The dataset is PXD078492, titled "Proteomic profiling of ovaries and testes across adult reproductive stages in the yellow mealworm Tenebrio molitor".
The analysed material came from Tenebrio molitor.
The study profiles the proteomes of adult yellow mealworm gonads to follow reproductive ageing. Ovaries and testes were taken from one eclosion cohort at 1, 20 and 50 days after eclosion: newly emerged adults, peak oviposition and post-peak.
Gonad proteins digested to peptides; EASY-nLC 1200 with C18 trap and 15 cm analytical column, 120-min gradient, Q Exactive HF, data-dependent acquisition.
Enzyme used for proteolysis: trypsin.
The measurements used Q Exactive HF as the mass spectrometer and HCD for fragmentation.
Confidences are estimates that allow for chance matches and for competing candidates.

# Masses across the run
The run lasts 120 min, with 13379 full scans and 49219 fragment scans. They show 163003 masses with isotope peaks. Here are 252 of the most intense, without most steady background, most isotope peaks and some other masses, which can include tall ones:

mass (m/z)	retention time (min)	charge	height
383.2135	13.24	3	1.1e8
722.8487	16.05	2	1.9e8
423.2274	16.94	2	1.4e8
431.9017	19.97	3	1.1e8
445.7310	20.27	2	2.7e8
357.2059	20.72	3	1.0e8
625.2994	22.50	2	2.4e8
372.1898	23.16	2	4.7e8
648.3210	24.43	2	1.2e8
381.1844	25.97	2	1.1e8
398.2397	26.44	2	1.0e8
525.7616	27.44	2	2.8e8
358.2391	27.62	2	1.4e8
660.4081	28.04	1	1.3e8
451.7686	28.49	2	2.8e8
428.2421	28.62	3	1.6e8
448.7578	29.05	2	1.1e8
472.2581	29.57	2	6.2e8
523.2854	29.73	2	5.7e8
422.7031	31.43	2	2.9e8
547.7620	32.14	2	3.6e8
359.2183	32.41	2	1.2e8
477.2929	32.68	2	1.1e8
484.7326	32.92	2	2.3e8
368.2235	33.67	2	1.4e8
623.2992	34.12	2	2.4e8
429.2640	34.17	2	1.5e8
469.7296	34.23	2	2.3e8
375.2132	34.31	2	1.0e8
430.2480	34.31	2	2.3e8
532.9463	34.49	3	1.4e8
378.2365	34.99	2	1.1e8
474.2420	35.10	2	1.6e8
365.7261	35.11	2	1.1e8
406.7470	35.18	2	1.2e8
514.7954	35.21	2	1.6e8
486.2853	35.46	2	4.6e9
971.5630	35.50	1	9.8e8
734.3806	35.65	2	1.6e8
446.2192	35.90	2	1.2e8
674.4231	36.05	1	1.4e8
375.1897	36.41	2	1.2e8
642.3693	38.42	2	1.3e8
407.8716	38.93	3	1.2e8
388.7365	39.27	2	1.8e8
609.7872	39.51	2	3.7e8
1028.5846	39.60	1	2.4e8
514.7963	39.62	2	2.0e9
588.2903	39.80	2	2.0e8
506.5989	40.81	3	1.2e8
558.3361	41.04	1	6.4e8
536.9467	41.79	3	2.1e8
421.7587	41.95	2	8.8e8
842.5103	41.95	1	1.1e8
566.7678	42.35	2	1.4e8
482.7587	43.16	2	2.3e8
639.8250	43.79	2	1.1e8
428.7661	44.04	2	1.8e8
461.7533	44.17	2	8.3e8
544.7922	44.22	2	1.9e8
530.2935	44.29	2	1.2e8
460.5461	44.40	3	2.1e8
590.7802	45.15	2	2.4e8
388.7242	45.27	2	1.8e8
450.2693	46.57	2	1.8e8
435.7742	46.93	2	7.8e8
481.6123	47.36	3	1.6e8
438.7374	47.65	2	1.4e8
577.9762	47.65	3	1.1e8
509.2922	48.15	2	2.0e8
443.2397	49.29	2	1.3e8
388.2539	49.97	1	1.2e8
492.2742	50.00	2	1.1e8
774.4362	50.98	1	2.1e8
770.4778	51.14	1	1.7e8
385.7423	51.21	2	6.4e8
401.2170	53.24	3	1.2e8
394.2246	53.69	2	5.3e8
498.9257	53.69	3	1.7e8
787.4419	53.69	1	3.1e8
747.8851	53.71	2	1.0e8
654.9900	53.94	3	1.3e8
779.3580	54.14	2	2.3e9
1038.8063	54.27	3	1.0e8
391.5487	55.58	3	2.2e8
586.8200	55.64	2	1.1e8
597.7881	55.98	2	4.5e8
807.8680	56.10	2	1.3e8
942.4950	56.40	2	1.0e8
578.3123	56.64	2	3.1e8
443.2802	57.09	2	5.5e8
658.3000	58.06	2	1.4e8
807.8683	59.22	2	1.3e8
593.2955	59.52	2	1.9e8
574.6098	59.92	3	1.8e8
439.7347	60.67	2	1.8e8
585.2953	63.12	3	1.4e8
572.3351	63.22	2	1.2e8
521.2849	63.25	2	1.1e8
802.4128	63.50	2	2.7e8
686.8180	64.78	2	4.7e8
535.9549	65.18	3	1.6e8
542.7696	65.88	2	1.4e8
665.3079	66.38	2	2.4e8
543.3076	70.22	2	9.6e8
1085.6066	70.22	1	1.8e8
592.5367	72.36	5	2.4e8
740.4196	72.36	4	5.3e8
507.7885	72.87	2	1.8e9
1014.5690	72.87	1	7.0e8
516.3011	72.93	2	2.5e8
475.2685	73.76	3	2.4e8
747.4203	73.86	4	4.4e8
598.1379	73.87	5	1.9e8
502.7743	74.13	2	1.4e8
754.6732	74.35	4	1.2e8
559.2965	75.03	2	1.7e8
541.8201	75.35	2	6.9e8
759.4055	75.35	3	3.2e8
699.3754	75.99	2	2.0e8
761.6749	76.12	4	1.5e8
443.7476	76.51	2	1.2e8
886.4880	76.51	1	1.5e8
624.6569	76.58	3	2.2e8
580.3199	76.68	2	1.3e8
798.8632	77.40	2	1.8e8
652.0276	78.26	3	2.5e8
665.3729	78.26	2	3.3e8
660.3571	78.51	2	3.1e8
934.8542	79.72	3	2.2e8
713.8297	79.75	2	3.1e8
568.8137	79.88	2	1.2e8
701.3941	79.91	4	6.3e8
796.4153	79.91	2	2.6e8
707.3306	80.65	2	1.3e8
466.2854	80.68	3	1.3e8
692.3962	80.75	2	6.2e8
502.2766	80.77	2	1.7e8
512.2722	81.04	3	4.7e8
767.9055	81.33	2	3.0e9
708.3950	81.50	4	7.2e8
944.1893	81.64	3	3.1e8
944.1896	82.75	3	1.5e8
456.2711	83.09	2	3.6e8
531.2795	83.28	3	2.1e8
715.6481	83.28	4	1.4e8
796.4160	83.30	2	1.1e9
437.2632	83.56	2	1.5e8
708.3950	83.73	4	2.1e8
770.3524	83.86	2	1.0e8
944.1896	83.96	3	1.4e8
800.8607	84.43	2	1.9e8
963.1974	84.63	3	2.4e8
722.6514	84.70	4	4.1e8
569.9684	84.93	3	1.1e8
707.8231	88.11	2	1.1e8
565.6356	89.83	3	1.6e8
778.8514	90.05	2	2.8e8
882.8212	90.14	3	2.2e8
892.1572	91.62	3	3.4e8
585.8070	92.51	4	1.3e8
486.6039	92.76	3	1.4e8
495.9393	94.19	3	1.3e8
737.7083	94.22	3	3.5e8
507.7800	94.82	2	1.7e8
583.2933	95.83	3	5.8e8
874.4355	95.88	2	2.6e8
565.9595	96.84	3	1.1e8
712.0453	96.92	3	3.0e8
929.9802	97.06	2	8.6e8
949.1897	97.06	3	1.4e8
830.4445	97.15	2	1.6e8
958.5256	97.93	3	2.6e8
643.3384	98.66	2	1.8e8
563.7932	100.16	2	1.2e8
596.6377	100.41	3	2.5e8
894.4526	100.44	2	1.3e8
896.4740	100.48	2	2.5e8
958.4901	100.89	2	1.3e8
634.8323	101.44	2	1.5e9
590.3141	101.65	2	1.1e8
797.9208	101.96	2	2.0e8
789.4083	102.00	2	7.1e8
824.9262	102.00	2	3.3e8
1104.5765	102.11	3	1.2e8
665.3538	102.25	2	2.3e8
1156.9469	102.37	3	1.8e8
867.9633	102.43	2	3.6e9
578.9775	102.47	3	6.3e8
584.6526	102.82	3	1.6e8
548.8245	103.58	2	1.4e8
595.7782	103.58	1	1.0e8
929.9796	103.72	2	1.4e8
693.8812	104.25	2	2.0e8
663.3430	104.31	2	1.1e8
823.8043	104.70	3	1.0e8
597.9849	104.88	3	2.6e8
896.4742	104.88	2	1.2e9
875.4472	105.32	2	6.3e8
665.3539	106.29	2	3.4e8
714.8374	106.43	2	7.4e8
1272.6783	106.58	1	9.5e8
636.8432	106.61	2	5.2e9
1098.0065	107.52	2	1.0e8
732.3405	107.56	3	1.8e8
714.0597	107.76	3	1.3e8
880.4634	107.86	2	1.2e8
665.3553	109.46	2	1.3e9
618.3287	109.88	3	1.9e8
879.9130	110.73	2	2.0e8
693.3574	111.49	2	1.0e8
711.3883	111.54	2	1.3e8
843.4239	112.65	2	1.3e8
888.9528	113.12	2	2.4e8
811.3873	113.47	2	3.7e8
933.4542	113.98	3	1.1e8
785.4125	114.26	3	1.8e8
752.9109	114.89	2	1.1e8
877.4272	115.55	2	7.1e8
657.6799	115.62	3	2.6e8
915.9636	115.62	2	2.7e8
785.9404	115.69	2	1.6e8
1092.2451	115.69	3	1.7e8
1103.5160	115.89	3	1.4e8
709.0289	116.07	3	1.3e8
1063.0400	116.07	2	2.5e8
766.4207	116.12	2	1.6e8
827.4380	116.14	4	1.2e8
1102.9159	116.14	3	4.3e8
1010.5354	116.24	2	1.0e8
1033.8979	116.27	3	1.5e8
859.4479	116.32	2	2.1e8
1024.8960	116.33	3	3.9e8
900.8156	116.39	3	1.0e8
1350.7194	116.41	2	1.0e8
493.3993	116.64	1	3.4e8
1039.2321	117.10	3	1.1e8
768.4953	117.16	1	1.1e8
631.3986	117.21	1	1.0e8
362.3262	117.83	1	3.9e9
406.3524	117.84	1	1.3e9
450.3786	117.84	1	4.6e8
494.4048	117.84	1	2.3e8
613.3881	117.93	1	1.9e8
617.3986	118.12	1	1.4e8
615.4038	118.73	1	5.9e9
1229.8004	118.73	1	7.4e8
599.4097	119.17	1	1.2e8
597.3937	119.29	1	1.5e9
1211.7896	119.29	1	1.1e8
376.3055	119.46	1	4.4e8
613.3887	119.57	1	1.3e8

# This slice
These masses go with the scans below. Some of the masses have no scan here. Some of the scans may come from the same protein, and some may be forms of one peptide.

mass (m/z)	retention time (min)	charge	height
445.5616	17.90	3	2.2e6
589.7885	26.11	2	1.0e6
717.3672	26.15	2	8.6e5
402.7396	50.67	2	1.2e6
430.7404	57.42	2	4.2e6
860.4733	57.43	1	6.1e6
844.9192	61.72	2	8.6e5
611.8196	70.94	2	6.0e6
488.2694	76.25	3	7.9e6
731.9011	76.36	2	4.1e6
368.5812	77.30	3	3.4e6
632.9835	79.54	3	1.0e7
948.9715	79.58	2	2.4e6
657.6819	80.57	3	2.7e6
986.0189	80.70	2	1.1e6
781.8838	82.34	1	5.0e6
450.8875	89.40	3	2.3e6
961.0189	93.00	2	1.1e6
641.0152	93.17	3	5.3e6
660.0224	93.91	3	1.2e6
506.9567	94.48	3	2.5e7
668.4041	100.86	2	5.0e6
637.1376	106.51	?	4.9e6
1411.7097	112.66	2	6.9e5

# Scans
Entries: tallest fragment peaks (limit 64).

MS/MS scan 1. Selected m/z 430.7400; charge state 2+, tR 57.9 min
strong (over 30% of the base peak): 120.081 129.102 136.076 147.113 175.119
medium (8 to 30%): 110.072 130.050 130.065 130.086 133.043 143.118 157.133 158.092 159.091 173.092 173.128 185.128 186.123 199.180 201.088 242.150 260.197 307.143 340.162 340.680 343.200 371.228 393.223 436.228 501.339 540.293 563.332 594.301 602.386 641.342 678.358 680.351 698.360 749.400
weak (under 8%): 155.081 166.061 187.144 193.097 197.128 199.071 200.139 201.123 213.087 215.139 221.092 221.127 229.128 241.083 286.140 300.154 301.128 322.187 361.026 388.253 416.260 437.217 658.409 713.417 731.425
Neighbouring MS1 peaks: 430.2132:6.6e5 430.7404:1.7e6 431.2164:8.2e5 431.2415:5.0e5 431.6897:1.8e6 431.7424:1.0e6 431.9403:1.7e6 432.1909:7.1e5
Match: [Acetyl]-SETLQLK
Confidence: near certain
Could also be: none found
Source protein: Small ribosomal subunit protein RACK1 (GEV33_011637, A0A8J6HB40)
Peak annotations:
129.102: y1-H2O
130.050: b1
130.086: y1-NH3
147.113: y1
241.083: b2-H2O
260.197: y2
371.228: y3-NH3
388.253: y3
501.339: y4
602.386: y5
713.417: y6-H2O
731.425: y6

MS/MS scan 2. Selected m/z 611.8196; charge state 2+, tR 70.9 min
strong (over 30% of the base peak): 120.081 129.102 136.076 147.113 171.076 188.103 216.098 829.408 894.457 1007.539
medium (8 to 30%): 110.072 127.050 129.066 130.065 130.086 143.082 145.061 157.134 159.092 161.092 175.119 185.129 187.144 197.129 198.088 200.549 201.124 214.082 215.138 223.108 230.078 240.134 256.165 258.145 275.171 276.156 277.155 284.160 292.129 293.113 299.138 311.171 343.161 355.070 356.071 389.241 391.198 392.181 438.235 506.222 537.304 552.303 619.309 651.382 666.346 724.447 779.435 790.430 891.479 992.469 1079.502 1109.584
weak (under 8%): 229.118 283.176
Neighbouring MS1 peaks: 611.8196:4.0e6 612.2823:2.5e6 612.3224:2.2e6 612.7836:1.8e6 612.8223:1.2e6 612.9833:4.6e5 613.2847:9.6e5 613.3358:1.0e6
Match: NTLDNLYLEK
Confidence: near certain
Could also be: none found
Source protein: EIF3j (GEV33_010329, A0A8J6HE67)
Peak annotations:
129.102: y1-H2O
130.086: y1-NH3
136.076: immonium Y
147.113: y1
188.103: a2
198.088: b2-H2O
216.098: b2
258.145: y2-H2O
276.156: y2
311.171: b3-H2O
343.161: LDN internal
389.241: y3
391.198: NLY internal
506.222: DNLY internal
552.303: y4
779.435: y6
894.457: y7
1007.539: y8

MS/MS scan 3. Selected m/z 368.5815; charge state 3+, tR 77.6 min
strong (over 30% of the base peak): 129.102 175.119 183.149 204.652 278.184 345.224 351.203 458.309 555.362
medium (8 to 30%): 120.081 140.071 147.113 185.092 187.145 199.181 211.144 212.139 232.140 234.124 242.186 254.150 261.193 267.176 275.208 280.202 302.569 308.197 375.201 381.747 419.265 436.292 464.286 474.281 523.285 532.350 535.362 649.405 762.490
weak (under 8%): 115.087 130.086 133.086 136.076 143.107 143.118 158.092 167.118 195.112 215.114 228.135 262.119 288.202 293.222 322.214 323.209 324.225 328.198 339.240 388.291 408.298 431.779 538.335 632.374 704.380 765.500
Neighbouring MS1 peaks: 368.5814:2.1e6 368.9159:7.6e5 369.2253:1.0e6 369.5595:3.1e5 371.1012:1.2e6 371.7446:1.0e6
Match: LKPPIPLLGR
Confidence: very likely
Could also be: none found
Source protein: Cytochrome P450 monooxygenase (GEV33_006447, A0A8J6HKH3)
Peak annotations:
158.092: y1-NH3
167.118: PP-CO internal
175.119: y1
183.149: PI-CO internal
195.112: PP internal
211.144: PI internal
215.114: y2-NH3
232.140: y2
242.186: b2
278.184: y5++
308.197: PPI internal
322.214: b3-NH3
323.209: KPP internal
328.198: y3-NH3
339.240: b3
345.224: y3
408.298: a4
419.265: b4-NH3
431.779: y8++
436.292: b4
458.309: y4
532.350: b5-NH3
538.335: y5-NH3
555.362: y5
765.500: y7

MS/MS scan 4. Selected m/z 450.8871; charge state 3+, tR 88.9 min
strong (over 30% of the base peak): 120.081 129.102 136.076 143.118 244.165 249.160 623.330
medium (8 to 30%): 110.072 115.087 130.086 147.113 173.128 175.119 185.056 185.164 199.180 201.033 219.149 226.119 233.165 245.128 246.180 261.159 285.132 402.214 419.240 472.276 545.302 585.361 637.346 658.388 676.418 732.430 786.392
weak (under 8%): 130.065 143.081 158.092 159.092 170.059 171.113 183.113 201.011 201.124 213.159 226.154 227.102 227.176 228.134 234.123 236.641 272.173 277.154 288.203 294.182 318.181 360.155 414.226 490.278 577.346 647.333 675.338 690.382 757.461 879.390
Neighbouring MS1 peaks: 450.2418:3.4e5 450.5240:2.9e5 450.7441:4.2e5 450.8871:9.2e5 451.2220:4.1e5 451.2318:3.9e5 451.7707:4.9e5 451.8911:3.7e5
Match: DNFFHFAPEVK
Confidence: near certain
Could also be: none found
Source protein: 26S proteasome non-ATPase regulatory subunit 8 (GEV33_004925, A0A8J6HNF9)
Peak annotations:
110.072: immonium H
120.081: immonium F
129.102: y1-H2O
130.086: y1-NH3
147.113: y1
236.641: y4++
246.180: y2
414.226: y7++
472.276: y4
690.382: y6

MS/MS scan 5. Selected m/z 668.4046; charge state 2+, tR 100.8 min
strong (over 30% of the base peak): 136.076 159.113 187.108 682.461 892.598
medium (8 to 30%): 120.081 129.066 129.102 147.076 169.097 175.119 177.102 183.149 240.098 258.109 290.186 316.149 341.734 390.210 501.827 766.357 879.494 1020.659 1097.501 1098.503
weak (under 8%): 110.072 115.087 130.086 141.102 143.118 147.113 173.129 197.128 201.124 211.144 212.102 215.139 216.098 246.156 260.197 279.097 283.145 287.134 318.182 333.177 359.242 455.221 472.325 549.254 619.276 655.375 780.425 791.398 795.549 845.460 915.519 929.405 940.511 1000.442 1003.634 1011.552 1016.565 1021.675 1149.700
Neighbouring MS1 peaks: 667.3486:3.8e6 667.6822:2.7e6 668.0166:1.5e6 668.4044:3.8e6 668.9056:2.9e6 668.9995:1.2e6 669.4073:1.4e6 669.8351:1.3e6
Match: SVEQPLPLLIAR
Confidence: near certain
Could also be: none found
Source protein: Cytochrome P450 monooxygenase (GEV33_006447, A0A8J6HKH3)
Peak annotations:
159.113: a2
169.097: b2-H2O
175.119: y1
183.149: PL-CO internal
187.108: b2
211.144: PL internal
240.098: EQ-H2O internal
246.156: y2
258.109: EQ internal
316.149: b3
341.734: y6++
359.242: y3
472.325: y4
682.461: y6
795.549: y7
892.598: y8
1003.634: y9-NH3
1020.659: y9
1149.700: y10

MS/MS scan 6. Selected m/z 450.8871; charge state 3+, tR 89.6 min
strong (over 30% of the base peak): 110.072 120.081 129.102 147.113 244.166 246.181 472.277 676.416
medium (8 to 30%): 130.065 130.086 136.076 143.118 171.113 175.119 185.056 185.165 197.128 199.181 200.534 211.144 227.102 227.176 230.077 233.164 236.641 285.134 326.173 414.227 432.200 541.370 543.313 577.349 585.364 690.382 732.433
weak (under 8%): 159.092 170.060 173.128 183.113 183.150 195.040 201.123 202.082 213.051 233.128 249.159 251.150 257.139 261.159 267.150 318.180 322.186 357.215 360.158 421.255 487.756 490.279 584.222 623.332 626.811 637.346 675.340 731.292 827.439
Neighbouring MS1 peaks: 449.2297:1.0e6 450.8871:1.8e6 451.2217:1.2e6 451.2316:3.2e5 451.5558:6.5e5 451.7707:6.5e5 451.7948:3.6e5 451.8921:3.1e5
Same precursor as scan 4. Shared peaks include that scan's y1, y2, y4, y4++, y6 and y7++.
Match: DNFFHFAPEVK
Confidence: near certain
Could also be: none found
Source protein: 26S proteasome non-ATPase regulatory subunit 8 (GEV33_004925, A0A8J6HNF9)
Peak annotations:
110.072: immonium H
120.081: immonium F
129.102: y1-H2O
130.086: y1-NH3
147.113: y1
202.082: a2
213.051: b2-NH3
227.102: PE internal
230.077: b2
236.641: y4++
246.181: y2
257.139: FH-CO internal
285.134: FH internal
326.173: PEV internal
357.215: y3-H2O
414.227: y7++
432.200: FFH internal
472.277: y4
487.756: y8++
543.313: y5
690.382: y6
827.439: y7

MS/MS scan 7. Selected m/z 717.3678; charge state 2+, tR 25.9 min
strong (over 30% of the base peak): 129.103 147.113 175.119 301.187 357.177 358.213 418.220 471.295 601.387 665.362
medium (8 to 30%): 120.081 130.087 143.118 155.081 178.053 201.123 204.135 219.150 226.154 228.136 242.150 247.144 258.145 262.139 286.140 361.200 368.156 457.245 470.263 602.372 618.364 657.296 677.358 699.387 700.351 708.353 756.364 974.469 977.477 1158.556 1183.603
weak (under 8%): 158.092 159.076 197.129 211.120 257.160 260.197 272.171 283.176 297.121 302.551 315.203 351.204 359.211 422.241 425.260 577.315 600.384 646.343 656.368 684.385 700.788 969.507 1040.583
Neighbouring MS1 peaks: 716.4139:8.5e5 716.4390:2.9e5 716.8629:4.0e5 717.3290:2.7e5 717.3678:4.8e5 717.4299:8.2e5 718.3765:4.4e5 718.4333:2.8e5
Match: NRQEEVPGTFQK as its M+1 isotope
Confidence: likely
Could also be: none found
Source protein: Cytochrome P450 monooxygenase (GEV33_006447, A0A8J6HKH3), if the peptide is right
Peak annotations:
120.081: immonium F
129.103: y1-H2O
130.087: y1-NH3
147.113: y1
257.160: y2-H2O
258.145: y2-NH3
422.241: y3
657.296: b5
677.358: y6
708.353: p-NH3++
756.364: b6
1158.556: b10

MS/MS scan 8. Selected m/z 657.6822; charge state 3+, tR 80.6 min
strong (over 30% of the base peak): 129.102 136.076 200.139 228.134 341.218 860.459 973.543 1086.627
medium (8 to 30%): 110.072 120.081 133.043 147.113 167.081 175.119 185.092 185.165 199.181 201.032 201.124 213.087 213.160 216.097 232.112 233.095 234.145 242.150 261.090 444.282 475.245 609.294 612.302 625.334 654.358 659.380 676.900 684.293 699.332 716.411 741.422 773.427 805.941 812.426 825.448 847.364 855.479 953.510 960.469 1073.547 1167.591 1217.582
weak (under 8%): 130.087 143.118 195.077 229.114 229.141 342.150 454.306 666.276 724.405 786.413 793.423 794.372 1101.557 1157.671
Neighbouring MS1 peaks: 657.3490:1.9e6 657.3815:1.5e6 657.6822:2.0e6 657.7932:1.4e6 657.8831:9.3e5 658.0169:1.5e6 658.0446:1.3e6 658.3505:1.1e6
Match: EMVEELRPEVVSQPLSK as its M+1 isotope
Confidence: near certain
Could also be: none found
Source protein: Small ribosomal subunit protein RACK1 (GEV33_011637, A0A8J6HB40)
Peak annotations:
129.102: y1-H2O
130.087: y1-NH3
147.113: y1
233.095: a2
234.145: y2
261.090: b2
342.150: b3-H2O
444.282: y4
676.900: y12++
741.422: y13++
805.941: y14++
855.479: y15++

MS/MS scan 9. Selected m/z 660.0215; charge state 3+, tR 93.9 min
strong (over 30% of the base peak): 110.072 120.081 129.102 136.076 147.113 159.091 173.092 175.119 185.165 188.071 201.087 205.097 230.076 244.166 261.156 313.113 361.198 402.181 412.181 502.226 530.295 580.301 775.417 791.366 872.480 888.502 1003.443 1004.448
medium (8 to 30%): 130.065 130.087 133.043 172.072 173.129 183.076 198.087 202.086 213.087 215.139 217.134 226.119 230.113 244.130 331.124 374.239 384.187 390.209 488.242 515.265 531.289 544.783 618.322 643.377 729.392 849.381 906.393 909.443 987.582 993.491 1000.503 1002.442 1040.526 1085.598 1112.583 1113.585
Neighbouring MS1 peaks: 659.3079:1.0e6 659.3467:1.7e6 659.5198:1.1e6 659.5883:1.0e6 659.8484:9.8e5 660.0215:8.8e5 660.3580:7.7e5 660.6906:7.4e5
Match: [Carbamidomethyl]-GTLLGHNGWITQIATNPK
Confidence: toss-up
Could also be: none found
Source protein: Small ribosomal subunit protein RACK1 (GEV33_011637, A0A8J6HB40), if the peptide is right
Peak annotations:
110.072: immonium H
129.102: y1-H2O
130.087: y1-NH3
147.113: y1
159.091: immonium W
198.087: b2-H2O
244.166: y2
488.242: b9-H2O++
530.295: y5
544.783: b10-H2O++
643.377: y6
872.480: y8
993.491: b9

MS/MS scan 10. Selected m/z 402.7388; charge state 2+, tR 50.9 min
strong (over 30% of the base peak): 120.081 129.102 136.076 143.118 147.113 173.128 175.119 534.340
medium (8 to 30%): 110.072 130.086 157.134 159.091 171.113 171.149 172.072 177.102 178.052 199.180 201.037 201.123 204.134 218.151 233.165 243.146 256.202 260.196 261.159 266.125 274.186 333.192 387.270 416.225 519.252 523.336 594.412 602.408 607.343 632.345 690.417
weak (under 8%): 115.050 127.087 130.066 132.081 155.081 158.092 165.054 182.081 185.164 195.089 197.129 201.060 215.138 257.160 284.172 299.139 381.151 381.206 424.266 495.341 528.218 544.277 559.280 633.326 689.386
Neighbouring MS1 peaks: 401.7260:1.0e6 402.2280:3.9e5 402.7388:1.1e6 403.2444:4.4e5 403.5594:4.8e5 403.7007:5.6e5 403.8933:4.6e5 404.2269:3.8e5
Match: GGGVFLVR
Confidence: very likely
Could also be: none found
Source protein: Histone-lysine N-methyltransferase trithorax (GEV33_002346, A0A8J6HTP1)
Peak annotations:
115.050: b2
120.081: immonium F
158.092: y1-NH3
172.072: b3
175.119: y1
257.160: y2-NH3
274.186: y2
387.270: y3
534.340: y4

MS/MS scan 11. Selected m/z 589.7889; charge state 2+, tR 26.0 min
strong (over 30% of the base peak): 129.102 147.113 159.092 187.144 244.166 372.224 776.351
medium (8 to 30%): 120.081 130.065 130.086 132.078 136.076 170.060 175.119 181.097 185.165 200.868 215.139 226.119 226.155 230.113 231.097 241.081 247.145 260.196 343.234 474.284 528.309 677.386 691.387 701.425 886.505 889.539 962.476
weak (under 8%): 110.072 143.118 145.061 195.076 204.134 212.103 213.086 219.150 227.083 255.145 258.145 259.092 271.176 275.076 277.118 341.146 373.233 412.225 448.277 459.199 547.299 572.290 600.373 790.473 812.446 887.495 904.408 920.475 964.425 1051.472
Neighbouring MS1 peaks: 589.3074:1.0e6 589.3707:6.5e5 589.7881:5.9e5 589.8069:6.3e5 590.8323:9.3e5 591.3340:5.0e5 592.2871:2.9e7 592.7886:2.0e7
Match: EETQYGVPQK
Confidence: very likely
Could also be: none found
Source protein: Small ribosomal subunit protein RACK1 (GEV33_011637, A0A8J6HB40)
Peak annotations:
129.102: y1-H2O
130.086: y1-NH3
136.076: immonium Y
147.113: y1
231.097: a2
241.081: b2-H2O
258.145: y2-NH3
259.092: b2
372.224: y3
528.309: y5
691.387: y6
904.408: b8
920.475: y8

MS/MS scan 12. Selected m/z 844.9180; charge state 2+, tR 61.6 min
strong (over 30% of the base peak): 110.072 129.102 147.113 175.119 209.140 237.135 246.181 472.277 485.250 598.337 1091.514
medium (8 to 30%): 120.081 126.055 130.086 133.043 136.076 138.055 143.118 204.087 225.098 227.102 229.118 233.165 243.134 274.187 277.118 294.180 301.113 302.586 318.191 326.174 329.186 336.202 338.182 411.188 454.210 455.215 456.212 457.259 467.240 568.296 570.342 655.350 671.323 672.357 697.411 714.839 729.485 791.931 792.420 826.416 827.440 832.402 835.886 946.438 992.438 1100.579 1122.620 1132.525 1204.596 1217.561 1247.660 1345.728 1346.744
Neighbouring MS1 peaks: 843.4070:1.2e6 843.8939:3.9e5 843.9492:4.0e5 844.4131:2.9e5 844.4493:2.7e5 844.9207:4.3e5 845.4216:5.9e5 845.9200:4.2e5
Match: LFSHIVC[Carbamidomethyl]GSTDPEVK
Confidence: near certain
Could also be: none found
Source protein: pseudouridine 5'-phosphatase (GEV33_002801, A0A8J6HQV9)
Peak annotations:
110.072: immonium H
120.081: immonium F
129.102: y1-H2O
130.086: y1-NH3
133.043: immonium C(cam)
147.113: y1
233.165: a2
246.181: y2
338.182: SHI internal
457.259: a4
467.240: b4-H2O
472.277: y4
485.250: b4
570.342: a5
598.337: b5
671.323: y12++
697.411: b6
714.839: y13++
832.402: y8
992.438: y9
1091.514: y10
1204.596: y11
1217.561: b11

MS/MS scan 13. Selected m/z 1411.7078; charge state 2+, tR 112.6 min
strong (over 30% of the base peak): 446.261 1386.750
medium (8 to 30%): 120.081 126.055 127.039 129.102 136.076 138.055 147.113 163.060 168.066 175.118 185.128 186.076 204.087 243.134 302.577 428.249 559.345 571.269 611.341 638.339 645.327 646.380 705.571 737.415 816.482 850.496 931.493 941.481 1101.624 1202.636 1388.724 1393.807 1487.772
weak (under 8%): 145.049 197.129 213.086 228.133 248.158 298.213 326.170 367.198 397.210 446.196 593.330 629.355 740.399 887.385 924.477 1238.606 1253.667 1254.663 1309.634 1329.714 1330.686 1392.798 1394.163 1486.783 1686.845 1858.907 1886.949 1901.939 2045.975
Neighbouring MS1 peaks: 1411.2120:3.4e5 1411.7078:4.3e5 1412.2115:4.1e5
Match: IALETTFGGDTNNTPSTGLDGLSLPTTK as its M+1 isotope
Confidence: very likely
Could also be: none found
Source protein: EIF3j (GEV33_010329, A0A8J6HE67)
Peak annotations:
120.081: immonium F
129.102: y1-H2O
147.113: y1
185.128: b2
243.134: LE internal
248.158: y2
298.213: b3
428.249: y4-H2O
446.261: y4
559.345: y5
571.269: PSTGLD internal
611.341: b6-H2O
629.355: b6
646.380: y6
816.482: y8
931.493: y9
1101.624: y11
1386.750: y14
1487.772: y15
2045.975: y21

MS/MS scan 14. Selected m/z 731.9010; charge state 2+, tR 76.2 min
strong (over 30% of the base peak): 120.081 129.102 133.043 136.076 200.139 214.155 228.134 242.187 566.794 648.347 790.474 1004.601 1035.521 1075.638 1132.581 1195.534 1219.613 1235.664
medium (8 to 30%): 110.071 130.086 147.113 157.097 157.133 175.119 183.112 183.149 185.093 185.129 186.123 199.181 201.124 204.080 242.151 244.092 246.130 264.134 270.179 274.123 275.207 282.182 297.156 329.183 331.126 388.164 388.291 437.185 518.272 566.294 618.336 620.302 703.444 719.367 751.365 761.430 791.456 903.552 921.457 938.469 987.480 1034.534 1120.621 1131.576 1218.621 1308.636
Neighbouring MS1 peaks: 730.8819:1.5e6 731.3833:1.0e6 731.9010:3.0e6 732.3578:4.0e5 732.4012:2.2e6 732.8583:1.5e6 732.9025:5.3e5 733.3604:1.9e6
Match: NLC[Carbamidomethyl]ATLSSLDIKK
Confidence: near certain
Could also be: none found
Source protein: EIF3j (GEV33_010329, A0A8J6HE67)
Peak annotations:
129.102: y1-H2O
130.086: y1-NH3
133.043: immonium C(cam)
147.113: y1
200.139: a2
228.134: b2
275.207: y2
388.164: b3
388.291: y3
618.336: y11++
790.474: y7
903.552: y8
1004.601: y9
1075.638: y10
1235.664: y11

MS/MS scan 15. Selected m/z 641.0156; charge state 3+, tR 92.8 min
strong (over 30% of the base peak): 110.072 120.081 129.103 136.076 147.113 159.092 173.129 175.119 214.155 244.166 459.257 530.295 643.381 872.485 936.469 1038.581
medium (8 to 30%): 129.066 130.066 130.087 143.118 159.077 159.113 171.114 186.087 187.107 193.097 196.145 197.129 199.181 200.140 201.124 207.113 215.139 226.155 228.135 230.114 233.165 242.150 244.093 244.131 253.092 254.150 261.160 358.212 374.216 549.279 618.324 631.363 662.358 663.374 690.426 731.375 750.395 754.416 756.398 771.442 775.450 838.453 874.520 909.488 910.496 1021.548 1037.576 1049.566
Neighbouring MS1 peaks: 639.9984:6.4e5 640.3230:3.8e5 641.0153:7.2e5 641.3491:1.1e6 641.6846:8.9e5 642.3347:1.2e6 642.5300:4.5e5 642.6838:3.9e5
Match: GTLLGHNGWITQIATNPK
Confidence: near certain
Could also be: none found
Source protein: Small ribosomal subunit protein RACK1 (GEV33_011637, A0A8J6HB40)
Peak annotations:
110.072: immonium H
129.103: y1-H2O
130.087: y1-NH3
147.113: y1
159.077: b2
159.092: immonium W
226.155: y2-H2O
244.166: y2
254.150: b3-H2O
358.212: y3
459.257: y4
530.295: y5
643.381: y6
731.375: y13-H2O++
750.395: b8
754.416: y7-NH3
771.442: y7
872.485: y8
936.469: b9
1049.566: b10

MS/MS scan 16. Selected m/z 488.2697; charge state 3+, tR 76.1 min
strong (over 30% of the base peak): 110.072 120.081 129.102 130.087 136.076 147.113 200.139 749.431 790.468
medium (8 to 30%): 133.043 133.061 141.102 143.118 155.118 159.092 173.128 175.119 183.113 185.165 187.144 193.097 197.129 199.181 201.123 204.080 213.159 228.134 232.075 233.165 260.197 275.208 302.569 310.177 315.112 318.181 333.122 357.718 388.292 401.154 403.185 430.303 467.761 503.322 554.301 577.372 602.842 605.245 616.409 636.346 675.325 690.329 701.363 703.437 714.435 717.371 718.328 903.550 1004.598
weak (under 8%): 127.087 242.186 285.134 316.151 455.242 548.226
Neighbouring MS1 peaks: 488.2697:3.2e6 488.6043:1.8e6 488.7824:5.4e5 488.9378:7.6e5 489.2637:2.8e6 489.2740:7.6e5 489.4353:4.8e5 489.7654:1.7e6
The same neutral mass as scan 14, in a different charge state and at about the same time. Recurring here: that scan's b2, y1, y2, y3, y7, y8 and y9.
Match: NLC[Carbamidomethyl]ATLSSLDIKK
Confidence: near certain
Could also be: none found
Source protein: EIF3j (GEV33_010329, A0A8J6HE67)
Peak annotations:
129.102: y1-H2O
130.087: y1-NH3
133.043: immonium C(cam)
147.113: y1
200.139: a2
228.134: b2
275.208: y2
315.112: C[Carbamidomethyl]AT-H2O internal
316.151: SLD internal
333.122: C[Carbamidomethyl]AT internal
388.292: y3
403.185: SSLD internal
503.322: y4
616.409: y5
703.437: y6
790.468: y7
903.550: y8
1004.598: y9

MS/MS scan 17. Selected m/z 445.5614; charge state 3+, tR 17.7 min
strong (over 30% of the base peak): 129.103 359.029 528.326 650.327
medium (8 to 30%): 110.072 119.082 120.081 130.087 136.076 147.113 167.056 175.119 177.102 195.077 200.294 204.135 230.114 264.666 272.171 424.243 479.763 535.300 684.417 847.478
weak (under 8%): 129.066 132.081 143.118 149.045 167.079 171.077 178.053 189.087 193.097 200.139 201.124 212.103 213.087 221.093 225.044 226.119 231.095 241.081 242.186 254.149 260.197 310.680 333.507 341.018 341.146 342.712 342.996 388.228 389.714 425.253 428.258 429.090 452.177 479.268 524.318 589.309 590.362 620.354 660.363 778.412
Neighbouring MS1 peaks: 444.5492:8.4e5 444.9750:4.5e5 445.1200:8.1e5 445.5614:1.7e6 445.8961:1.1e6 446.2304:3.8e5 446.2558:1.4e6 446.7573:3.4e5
Against scan 11, this peptide measures about 156.10 Da heavier. Moved by the same mass: that scan's y3 to 528.326 (y4 here), y5 to 684.417 (y6 here), y6 to 847.478 (y7 here).
Match: EETQYGVPQKR
Confidence: very likely
Could also be: none found
Source protein: Small ribosomal subunit protein RACK1 (GEV33_011637, A0A8J6HB40)
Peak annotations:
136.076: immonium Y
175.119: y1
231.095: a2
241.081: b2-H2O
254.149: GVP internal
264.666: y4++
342.712: y6++
424.243: y7++
479.763: y8-NH3++
528.326: y4
684.417: y6
847.478: y7

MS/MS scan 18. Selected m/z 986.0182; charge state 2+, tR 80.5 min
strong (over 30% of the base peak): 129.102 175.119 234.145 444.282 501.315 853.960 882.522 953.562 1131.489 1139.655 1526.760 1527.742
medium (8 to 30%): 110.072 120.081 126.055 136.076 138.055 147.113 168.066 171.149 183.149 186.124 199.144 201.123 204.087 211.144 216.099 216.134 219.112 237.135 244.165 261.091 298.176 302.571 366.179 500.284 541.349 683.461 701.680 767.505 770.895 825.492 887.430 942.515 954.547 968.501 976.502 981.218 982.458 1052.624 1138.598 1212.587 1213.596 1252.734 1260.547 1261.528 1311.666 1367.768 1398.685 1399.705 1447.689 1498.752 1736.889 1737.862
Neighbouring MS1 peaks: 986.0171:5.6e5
Match: EMVEELRPEVVSQPLSK as its M+1 isotope
Confidence: near certain
Could also be: none found
Source protein: Small ribosomal subunit protein RACK1 (GEV33_011637, A0A8J6HB40)
Peak annotations:
129.102: y1-H2O
147.113: y1
216.134: y2-H2O
234.145: y2
261.091: b2
298.176: PLS internal
444.282: y4
887.430: b7
1212.587: b10
1213.596: b10 isotope
1311.666: b11
1398.685: b12
1498.752: a13
1526.760: b13
1736.889: b15

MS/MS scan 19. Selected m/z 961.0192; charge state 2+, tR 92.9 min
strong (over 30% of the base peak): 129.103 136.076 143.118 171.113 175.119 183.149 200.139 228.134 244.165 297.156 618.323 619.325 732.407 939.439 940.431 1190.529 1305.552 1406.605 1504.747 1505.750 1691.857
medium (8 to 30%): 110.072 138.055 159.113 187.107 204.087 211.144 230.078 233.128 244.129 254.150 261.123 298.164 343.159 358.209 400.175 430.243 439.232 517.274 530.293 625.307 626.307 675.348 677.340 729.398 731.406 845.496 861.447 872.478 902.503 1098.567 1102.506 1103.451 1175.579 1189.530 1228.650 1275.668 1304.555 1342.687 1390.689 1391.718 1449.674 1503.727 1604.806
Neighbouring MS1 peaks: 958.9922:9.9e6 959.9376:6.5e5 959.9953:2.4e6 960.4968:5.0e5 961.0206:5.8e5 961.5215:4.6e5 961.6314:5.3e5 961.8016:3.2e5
The same neutral mass as scan 15, at another charge and at about the same time. The peaks in common include scan 15's y2, y3, y5 and y8.
Match: GTLLGHNGWITQIATNPK
Confidence: very likely
Could also be: none found
Source protein: Small ribosomal subunit protein RACK1 (GEV33_011637, A0A8J6HB40)
Peak annotations:
110.072: immonium H
129.103: y1-H2O
244.165: y2
254.150: b3-H2O
358.209: y3
530.293: y5
675.348: b7-H2O
872.478: y8
1228.650: y11
1342.687: y12
1391.718: b13

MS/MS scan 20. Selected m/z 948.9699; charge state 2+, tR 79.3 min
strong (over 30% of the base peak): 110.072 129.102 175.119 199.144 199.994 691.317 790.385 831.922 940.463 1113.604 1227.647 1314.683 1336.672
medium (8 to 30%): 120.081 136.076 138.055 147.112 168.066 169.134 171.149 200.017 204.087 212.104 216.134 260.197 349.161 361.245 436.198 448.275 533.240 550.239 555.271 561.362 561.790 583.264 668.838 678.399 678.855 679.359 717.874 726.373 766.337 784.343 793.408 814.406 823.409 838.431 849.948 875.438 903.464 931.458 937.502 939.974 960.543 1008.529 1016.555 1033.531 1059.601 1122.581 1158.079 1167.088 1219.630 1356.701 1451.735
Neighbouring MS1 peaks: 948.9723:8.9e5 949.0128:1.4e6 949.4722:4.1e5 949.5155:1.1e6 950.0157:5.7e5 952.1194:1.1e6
Match: FSPNHSNPIIVSAGWDR
Confidence: near certain
Could also be: none found
Source protein: Small ribosomal subunit protein RACK1 (GEV33_011637, A0A8J6HB40)
Peak annotations:
110.072: immonium H
120.081: immonium F
175.119: y1
212.104: PN internal
349.161: PNH internal
550.239: PNHSN internal
555.271: a5
583.264: b5
691.317: y6
726.373: y13++
784.343: b7
790.385: y7
823.409: y15-NH3++
831.922: y15++
875.438: y16++
903.464: y8
939.974: p-H2O++
940.463: p-NH3++
1016.555: y9
1113.604: y10
1227.647: y11
1314.683: y12
1451.735: y13
Looks chimeric with: VVLTGAHC[Carbamidomethyl]VANVDISTIK/2 at m/z 949.01, with y1 147.112, b2 199.144, y2 260.197, y3 361.245, y4 448.275, y5 561.362, b7 678.399, y9 960.543, b10 1008.529, y10 1059.601, y11 1219.630, b13 1336.672, y12 1356.701

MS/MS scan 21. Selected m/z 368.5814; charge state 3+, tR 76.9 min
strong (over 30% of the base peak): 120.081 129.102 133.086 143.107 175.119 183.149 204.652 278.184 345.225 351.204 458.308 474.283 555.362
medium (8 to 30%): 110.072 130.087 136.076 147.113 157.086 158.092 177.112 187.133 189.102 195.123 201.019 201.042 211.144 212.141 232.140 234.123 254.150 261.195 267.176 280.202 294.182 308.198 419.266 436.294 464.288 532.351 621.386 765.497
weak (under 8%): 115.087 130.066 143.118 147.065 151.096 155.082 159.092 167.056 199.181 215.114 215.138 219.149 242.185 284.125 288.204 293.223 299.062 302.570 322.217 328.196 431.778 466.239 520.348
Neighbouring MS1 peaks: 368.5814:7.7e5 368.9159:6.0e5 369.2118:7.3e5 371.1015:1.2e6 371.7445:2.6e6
Same precursor as scan 3. Recurring here: scan 3's y1, y2, y3, y4, y5, y5++, y7 and y8++.
Match: LKPPIPLLGR
Confidence: near certain
Could also be: none found
Source protein: Cytochrome P450 monooxygenase (GEV33_006447, A0A8J6HKH3)
Peak annotations:
158.092: y1-NH3
175.119: y1
215.114: y2-NH3
232.140: y2
242.185: b2
278.184: y5++
308.198: PPI internal
328.196: y3-NH3
345.225: y3
419.266: b4-NH3
431.778: y8++
436.294: b4
458.308: y4
532.351: b5-NH3
555.362: y5
765.497: y7

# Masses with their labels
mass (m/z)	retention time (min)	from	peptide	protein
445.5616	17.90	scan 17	EETQYGVPQKR	Small ribosomal subunit protein RACK1 (A0A8J6HB40)
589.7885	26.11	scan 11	EETQYGVPQK	Small ribosomal subunit protein RACK1 (A0A8J6HB40)
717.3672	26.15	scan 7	NRQEEVPGTFQK as its M+1 isotope (uncertain)	Cytochrome P450 monooxygenase (A0A8J6HKH3), if the peptide is right
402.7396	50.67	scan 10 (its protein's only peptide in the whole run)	GGGVFLVR	Histone-lysine N-methyltransferase trithorax (A0A8J6HTP1) (rests on one peptide)
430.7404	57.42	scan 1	[Acetyl]-SETLQLK	Small ribosomal subunit protein RACK1 (A0A8J6HB40)
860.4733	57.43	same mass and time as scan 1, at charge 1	[Acetyl]-SETLQLK	Small ribosomal subunit protein RACK1 (A0A8J6HB40)
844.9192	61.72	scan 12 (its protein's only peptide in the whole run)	LFSHIVC[Carbamidomethyl]GSTDPEVK	pseudouridine 5'-phosphatase (A0A8J6HQV9) (rests on one peptide)
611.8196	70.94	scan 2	NTLDNLYLEK	EIF3j (A0A8J6HE67)
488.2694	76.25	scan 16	NLC[Carbamidomethyl]ATLSSLDIKK	EIF3j (A0A8J6HE67)
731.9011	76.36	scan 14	NLC[Carbamidomethyl]ATLSSLDIKK	EIF3j (A0A8J6HE67)
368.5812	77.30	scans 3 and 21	LKPPIPLLGR	Cytochrome P450 monooxygenase (A0A8J6HKH3)
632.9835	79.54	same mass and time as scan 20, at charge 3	FSPNHSNPIIVSAGWDR	Small ribosomal subunit protein RACK1 (A0A8J6HB40)
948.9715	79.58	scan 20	FSPNHSNPIIVSAGWDR	Small ribosomal subunit protein RACK1 (A0A8J6HB40)
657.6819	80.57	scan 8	EMVEELRPEVVSQPLSK as its M+1 isotope	Small ribosomal subunit protein RACK1 (A0A8J6HB40)
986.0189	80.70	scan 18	EMVEELRPEVVSQPLSK as its M+1 isotope	Small ribosomal subunit protein RACK1 (A0A8J6HB40)
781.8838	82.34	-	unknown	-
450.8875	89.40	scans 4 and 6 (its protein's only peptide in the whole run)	DNFFHFAPEVK	26S proteasome non-ATPase regulatory subunit 8 (A0A8J6HNF9) (rests on one peptide)
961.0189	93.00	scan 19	GTLLGHNGWITQIATNPK	Small ribosomal subunit protein RACK1 (A0A8J6HB40)
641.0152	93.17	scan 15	GTLLGHNGWITQIATNPK	Small ribosomal subunit protein RACK1 (A0A8J6HB40)
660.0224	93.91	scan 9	[Carbamidomethyl]-GTLLGHNGWITQIATNPK (only a guess)	Small ribosomal subunit protein RACK1 (A0A8J6HB40), if the peptide is right
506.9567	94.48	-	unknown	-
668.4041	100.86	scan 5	SVEQPLPLLIAR	Cytochrome P450 monooxygenase (A0A8J6HKH3)
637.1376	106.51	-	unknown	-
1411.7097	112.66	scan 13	IALETTFGGDTNNTPSTGLDGLSLPTTK as its M+1 isotope	EIF3j (A0A8J6HE67)

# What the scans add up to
- Scans 1, 8, 11, 15, 17, 18, 19 and 20: 6 peptides of Small ribosomal subunit protein RACK1 (GEV33_011637, A0A8J6HB40). These scans cover residues 2-26, 48-58, 156-172 and 265-281 of its 318 residues. Scan 9 may belong here too.
- Scans 2, 13, 14 and 16: 3 peptides of EIF3j (GEV33_010329, A0A8J6HE67). These scans cover residues 105-132, 165-177 and 180-189 of its 407 residues.
- Scans 3, 5 and 21: 2 peptides of Cytochrome P450 monooxygenase (GEV33_006447, A0A8J6HKH3). These scans cover residues 228-239 and 460-469 of its 587 residues. Scan 7 may belong here too.